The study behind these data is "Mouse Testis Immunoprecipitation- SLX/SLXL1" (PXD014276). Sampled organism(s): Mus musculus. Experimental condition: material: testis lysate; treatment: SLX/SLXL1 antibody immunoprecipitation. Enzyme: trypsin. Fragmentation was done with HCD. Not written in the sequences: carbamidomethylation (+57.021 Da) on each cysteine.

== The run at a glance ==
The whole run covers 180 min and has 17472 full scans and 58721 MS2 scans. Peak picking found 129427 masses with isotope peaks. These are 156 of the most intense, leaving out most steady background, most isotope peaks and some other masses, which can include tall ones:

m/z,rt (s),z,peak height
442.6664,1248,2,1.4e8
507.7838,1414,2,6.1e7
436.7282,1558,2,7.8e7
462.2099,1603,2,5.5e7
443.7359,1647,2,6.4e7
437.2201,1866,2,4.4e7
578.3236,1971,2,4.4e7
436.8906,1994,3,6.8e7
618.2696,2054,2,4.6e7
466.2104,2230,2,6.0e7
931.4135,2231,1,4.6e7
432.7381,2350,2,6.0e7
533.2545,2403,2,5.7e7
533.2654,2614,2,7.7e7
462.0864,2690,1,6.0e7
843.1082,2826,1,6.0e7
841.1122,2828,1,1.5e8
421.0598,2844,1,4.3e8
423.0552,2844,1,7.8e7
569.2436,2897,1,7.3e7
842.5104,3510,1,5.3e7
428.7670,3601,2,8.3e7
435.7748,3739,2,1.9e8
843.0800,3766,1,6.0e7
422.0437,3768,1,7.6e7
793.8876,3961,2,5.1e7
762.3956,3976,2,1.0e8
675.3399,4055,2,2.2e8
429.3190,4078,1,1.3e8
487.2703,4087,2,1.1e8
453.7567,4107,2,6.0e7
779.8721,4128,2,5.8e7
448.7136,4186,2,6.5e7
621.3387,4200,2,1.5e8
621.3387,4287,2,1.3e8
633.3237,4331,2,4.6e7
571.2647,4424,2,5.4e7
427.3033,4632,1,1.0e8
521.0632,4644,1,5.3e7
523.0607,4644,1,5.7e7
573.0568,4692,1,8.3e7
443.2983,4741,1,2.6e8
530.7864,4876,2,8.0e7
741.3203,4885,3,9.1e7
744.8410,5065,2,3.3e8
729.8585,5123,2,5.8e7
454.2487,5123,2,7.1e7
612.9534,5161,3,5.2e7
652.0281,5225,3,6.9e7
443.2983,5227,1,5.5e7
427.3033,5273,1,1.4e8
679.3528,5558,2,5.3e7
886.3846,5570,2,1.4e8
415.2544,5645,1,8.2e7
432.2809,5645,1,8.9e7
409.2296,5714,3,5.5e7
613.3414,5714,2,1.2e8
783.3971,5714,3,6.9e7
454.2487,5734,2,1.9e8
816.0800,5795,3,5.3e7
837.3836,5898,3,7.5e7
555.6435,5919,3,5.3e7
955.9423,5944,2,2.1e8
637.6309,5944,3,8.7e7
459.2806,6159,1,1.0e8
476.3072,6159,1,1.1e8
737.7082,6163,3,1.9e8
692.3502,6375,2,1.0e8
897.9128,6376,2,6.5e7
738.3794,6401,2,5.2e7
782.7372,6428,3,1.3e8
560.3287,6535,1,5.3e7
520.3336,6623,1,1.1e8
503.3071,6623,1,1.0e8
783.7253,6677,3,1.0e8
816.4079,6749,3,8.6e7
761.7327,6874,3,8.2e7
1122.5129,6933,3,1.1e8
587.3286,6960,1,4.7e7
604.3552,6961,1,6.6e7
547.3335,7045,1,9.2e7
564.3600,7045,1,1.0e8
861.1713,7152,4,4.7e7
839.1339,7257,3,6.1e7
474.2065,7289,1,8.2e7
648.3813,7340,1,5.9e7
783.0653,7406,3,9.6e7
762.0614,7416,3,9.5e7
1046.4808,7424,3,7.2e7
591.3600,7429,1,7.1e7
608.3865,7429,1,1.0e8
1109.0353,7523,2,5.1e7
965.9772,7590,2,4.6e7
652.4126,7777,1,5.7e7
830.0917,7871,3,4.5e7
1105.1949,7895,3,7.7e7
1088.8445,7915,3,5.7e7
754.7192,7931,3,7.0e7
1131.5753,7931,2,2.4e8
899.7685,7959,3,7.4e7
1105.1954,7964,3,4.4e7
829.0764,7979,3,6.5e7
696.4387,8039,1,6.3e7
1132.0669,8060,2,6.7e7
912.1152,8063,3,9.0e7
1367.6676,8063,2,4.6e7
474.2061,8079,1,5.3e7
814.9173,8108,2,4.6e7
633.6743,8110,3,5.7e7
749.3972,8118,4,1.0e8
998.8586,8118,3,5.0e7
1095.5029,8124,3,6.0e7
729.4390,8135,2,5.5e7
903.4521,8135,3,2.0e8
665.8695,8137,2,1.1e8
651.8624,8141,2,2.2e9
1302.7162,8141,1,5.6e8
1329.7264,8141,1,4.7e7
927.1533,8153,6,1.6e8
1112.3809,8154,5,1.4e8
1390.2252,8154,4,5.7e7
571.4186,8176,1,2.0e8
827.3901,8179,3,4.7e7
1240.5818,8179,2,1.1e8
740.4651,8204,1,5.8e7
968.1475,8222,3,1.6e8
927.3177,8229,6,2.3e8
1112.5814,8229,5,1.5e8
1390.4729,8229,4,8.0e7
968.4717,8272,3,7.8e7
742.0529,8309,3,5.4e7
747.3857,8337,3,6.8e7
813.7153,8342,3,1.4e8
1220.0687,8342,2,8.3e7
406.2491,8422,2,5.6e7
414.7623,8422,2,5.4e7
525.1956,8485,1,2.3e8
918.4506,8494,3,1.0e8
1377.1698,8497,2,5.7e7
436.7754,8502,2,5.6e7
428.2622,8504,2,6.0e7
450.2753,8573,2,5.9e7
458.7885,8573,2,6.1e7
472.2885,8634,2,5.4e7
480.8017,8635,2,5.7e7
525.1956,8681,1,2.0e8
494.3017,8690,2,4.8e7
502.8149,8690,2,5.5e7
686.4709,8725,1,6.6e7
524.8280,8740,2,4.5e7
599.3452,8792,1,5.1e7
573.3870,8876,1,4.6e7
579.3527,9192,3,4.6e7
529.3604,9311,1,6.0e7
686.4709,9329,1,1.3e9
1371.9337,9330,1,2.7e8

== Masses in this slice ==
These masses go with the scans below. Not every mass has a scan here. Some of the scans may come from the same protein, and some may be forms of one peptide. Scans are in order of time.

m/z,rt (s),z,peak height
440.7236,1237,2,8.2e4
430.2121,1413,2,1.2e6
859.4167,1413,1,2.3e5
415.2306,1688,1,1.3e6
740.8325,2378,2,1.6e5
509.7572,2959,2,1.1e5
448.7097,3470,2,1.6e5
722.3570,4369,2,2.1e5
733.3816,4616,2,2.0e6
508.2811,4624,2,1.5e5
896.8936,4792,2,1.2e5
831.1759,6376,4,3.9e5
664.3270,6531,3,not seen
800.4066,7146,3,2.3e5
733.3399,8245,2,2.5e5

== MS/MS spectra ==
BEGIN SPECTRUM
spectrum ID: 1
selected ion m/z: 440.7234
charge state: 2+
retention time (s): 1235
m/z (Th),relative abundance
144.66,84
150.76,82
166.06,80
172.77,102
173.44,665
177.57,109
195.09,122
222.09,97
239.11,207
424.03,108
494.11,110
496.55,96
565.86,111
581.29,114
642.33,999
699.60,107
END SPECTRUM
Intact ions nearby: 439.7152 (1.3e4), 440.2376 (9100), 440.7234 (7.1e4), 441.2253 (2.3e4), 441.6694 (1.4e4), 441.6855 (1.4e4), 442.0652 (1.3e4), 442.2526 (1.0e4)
Match: THPQQGGR
Estimated probability: 60%
Labelled peaks:
239.11 b2
642.33 y6

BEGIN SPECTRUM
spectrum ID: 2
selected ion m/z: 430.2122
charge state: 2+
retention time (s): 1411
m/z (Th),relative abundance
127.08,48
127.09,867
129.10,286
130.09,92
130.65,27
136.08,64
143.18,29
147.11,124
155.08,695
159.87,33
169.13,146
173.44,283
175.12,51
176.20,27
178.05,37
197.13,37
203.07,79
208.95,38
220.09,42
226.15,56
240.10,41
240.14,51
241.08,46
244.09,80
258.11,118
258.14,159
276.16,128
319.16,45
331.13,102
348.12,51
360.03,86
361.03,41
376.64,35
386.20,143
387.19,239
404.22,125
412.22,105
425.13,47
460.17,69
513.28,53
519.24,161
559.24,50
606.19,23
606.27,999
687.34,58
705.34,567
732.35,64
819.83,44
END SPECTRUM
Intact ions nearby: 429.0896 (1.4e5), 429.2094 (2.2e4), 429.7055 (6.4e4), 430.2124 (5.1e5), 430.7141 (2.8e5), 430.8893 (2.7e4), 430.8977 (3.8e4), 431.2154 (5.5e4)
Match: GPVSDQEK
Estimated probability: 99%
Labelled peaks:
127.09 a2
129.10 y1-H2O
130.09 y1-NH3
147.11 y1
155.08 b2
169.13 internal PV-CO
197.13 internal PV
203.07 internal SD
226.15 a3
240.10 internal QE-H2O
244.09 internal DQ
258.11 internal QE
258.14 y2-H2O
276.16 y2
331.13 internal SDQ
386.20 y3-H2O
387.19 y3-NH3
404.22 y3
460.17 internal SDQE
519.24 y4
606.27 y5
687.34 y6-H2O
705.34 y6

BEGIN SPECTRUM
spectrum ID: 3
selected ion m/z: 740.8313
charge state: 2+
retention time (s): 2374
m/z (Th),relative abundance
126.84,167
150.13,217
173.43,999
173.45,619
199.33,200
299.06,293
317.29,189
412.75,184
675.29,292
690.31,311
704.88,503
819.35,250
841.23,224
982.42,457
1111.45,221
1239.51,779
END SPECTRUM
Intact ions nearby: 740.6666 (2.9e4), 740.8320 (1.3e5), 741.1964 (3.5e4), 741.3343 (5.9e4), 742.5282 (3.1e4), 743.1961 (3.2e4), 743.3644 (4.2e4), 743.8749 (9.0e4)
Match: IQQEYEEEQER
Estimated probability: 99%
Labelled peaks:
675.29 y10-H2O++
690.31 y5
819.35 y6
982.42 y7
1111.45 y8
1239.51 y9

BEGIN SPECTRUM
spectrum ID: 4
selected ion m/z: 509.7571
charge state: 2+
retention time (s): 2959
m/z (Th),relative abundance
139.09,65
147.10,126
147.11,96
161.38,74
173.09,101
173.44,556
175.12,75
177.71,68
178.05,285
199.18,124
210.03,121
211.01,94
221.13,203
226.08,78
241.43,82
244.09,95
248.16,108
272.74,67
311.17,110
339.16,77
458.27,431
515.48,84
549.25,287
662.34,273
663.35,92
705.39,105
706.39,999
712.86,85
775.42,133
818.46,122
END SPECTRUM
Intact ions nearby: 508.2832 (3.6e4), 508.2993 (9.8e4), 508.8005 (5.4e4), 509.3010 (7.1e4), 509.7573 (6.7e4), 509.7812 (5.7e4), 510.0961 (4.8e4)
Match: ENIIGDETK
Estimated probability: 99%
Labelled peaks:
147.11 y1
226.08 b2-H2O
244.09 b2
248.16 y2
339.16 b3-H2O
549.25 y5
662.34 y6
775.42 y7

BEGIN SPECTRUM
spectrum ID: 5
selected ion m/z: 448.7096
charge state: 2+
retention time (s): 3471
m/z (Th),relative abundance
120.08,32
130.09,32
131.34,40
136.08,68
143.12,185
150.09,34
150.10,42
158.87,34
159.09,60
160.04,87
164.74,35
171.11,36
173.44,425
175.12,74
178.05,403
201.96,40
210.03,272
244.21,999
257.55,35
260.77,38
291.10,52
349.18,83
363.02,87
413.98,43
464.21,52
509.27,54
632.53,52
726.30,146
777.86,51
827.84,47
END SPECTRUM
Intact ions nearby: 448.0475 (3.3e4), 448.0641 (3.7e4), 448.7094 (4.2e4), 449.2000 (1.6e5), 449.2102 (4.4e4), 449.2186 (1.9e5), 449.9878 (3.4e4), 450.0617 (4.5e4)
Match: GLDFDSSR
Estimated probability: 98%
Labelled peaks:
120.08 imm(F)
143.12 a2
171.11 b2
175.12 y1
349.18 y3
464.21 y4
726.30 y6

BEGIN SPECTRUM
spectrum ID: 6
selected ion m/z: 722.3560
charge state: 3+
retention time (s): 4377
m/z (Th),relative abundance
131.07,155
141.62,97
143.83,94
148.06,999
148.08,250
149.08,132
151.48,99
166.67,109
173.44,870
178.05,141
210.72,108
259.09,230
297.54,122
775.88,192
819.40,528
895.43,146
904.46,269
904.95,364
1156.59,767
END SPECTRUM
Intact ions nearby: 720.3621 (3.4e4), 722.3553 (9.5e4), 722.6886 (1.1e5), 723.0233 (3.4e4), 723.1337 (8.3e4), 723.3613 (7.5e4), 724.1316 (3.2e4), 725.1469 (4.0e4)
Match: EEVGISGAEHPSLSGSAGVPER
Estimated probability: 60%
Labelled peaks:
259.09 b2
775.88 y16++
819.40 y17++
904.46 y19++
1156.59 y12

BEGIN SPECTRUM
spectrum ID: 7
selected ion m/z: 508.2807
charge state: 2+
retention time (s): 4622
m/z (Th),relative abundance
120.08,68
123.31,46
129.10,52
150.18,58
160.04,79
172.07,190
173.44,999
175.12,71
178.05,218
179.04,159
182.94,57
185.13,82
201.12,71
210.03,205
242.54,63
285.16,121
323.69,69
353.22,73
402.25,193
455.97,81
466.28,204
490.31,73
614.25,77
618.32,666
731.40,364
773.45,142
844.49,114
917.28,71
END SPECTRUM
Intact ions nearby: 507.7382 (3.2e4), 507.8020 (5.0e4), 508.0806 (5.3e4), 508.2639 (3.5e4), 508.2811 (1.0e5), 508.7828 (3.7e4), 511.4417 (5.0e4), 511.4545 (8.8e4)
Match: GNLITDLNR
Estimated probability: 99%
Labelled peaks:
172.07 b2
175.12 y1
285.16 b3
402.25 y3
618.32 y5
731.40 y6
844.49 y7

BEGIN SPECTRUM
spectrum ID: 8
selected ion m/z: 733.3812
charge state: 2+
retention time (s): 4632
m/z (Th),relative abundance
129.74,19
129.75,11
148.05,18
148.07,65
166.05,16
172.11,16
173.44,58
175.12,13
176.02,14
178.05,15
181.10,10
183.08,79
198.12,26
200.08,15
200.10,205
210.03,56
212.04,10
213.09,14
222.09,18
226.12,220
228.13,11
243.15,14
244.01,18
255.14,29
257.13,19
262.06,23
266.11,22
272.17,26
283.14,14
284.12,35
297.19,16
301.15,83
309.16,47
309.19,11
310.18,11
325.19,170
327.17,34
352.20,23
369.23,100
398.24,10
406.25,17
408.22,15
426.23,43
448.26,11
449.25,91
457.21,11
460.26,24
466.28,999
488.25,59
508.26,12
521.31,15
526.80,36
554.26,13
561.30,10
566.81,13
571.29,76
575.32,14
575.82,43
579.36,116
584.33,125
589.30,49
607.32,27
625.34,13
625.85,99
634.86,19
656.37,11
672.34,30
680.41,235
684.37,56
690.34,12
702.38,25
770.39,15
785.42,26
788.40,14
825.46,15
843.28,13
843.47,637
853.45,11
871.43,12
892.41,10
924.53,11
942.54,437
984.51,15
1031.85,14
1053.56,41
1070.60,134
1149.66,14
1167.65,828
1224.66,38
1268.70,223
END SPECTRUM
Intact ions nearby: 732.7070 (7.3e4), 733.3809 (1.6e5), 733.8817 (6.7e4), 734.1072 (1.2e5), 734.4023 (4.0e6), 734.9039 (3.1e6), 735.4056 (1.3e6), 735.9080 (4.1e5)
Match: STRHLSGSSSPPPR
Estimated probability: 90%
Labelled peaks:
175.12 y1
255.14 y2-NH3
272.17 y2
352.20 y3-NH3
369.23 y3
448.26 y4-H2O
449.25 y4-NH3
466.28 y4
871.43 y9
984.51 y10

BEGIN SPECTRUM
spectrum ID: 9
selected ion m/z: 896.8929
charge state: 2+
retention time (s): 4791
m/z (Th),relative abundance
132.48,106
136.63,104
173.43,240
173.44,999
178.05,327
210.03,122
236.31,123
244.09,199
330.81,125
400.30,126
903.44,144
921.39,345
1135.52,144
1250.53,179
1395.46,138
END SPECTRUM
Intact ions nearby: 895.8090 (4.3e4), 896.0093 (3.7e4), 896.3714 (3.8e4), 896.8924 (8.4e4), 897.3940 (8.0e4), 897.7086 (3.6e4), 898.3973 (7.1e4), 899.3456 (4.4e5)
Match: DAGADLDTICTDNAQGR
Estimated probability: 90%
Labelled peaks:
244.09 b3
921.39 y8
1135.52 y10
1250.53 y11

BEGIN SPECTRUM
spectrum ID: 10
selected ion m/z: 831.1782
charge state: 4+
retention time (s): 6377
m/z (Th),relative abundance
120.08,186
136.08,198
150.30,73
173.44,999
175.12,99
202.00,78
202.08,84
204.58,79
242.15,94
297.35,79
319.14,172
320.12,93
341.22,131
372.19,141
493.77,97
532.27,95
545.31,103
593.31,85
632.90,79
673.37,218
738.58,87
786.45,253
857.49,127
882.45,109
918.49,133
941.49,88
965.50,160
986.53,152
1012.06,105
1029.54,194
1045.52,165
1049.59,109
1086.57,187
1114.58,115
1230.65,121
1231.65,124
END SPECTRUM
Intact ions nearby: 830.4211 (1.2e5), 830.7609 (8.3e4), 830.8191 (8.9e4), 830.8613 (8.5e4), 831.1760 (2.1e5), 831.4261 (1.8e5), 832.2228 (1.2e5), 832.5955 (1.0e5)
Match: NSGLVFEDKPKPSTQSLQSYQEALQEQIR at M+1
Estimated probability: 90%
Labelled peaks:
120.08 imm(F)
136.08 imm(Y)
175.12 y1
202.08 b2
372.19 b4
493.77 y8++
545.31 y4
673.37 y5
786.45 y6
857.49 y7
986.53 y8
1114.58 y9

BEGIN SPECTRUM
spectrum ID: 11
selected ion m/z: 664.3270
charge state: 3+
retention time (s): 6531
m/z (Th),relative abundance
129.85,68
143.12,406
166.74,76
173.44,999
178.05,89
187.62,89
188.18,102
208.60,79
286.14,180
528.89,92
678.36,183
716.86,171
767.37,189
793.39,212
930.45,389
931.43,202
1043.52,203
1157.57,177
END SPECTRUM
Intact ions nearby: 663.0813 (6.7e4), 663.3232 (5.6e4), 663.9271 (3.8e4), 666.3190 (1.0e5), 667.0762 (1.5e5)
Match: GLDATTFQNIHDFNELR
Estimated probability: 99%
Labelled peaks:
143.12 a2
286.14 b3
678.36 y5
716.86 y11++
767.37 y12++
793.39 y6
930.45 y7
931.43 b9-NH3
1043.52 y8
1157.57 y9

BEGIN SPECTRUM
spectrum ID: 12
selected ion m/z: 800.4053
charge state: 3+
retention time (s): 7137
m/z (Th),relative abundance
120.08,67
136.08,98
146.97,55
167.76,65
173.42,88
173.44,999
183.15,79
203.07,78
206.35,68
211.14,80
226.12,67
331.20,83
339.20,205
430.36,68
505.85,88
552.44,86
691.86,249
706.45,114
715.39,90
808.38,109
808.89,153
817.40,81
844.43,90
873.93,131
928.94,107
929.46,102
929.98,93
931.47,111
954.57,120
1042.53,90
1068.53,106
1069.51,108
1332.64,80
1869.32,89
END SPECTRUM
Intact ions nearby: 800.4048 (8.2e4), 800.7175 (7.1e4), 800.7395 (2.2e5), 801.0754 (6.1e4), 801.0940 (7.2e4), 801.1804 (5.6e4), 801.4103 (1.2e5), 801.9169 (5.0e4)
Match: SDLPLQIQTAYTHSEGPWLSR
Estimated probability: 90%
Labelled peaks:
136.08 imm(Y)
203.07 b2
339.20 internal PLQ
715.39 y6
808.38 y14-NH3++
808.89 y14-NH3++ isotope
844.43 y7
928.94 y16-NH3++
931.47 y8
1042.53 y18++
1068.53 y9
1332.64 y11

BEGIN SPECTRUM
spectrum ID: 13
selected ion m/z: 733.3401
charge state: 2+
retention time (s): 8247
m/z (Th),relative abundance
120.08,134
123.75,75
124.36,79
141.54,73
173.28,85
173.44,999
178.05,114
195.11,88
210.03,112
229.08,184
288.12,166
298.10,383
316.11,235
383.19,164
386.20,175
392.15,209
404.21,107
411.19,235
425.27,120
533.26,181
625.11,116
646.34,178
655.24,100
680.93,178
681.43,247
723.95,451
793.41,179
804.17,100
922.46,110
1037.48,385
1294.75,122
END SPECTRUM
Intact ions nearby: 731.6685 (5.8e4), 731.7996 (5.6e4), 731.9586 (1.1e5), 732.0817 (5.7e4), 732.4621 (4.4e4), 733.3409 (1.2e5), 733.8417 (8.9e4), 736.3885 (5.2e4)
Match: [+42.0106]-ADSLDEFIEEQK
Estimated probability: 99%
Labelled peaks:
120.08 imm(F)
229.08 b2
288.12 a3
298.10 b3-H2O
316.11 b3
386.20 y3-H2O
392.15 internal DEF
404.21 y3
411.19 b4-H2O
533.26 y4
646.34 y5
793.41 y6
922.46 y7
1037.48 y8

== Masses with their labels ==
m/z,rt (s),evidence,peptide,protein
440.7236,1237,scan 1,THPQQGGR (uncertain),"Ccdc9, if the peptide is right"
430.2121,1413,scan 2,GPVSDQEK,Dbil5
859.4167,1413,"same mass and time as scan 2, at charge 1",GPVSDQEK,Dbil5
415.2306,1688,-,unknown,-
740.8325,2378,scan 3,IQQEYEEEQER,Cspp1
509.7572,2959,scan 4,ENIIGDETK,Cspp1
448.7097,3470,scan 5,GLDFDSSR,Cspp1
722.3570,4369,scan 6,EEVGISGAEHPSLSGSAGVPER (uncertain),"Cspp1, if the peptide is right"
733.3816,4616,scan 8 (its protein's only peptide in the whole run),STRHLSGSSSPPPR,Plekha7 (rests on one peptide)
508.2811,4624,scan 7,GNLITDLNR,Cspp1
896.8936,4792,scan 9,DAGADLDTICTDNAQGR,Cspp1
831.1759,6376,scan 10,NSGLVFEDKPKPSTQSLQSYQEALQEQIR at M+1,Cspp1
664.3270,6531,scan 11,GLDATTFQNIHDFNELR,Cspp1
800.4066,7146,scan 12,SDLPLQIQTAYTHSEGPWLSR,Cspp1
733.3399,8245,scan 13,[+42.0106]-ADSLDEFIEEQK,Cspp1

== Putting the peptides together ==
- Scans 3, 4, 5, 7, 9, 10, 11, 12 and 13: 9 peptides of Centrosome and spindle pole associated protein 1 (Cspp1, B2RX88). These scans cover residues 2-13, 185-205, 562-590, 634-642, 759-769, 817-825, 950-966, 1013-1029 and 1086-1093 of its 1205 residues. Scan 6 may belong here too.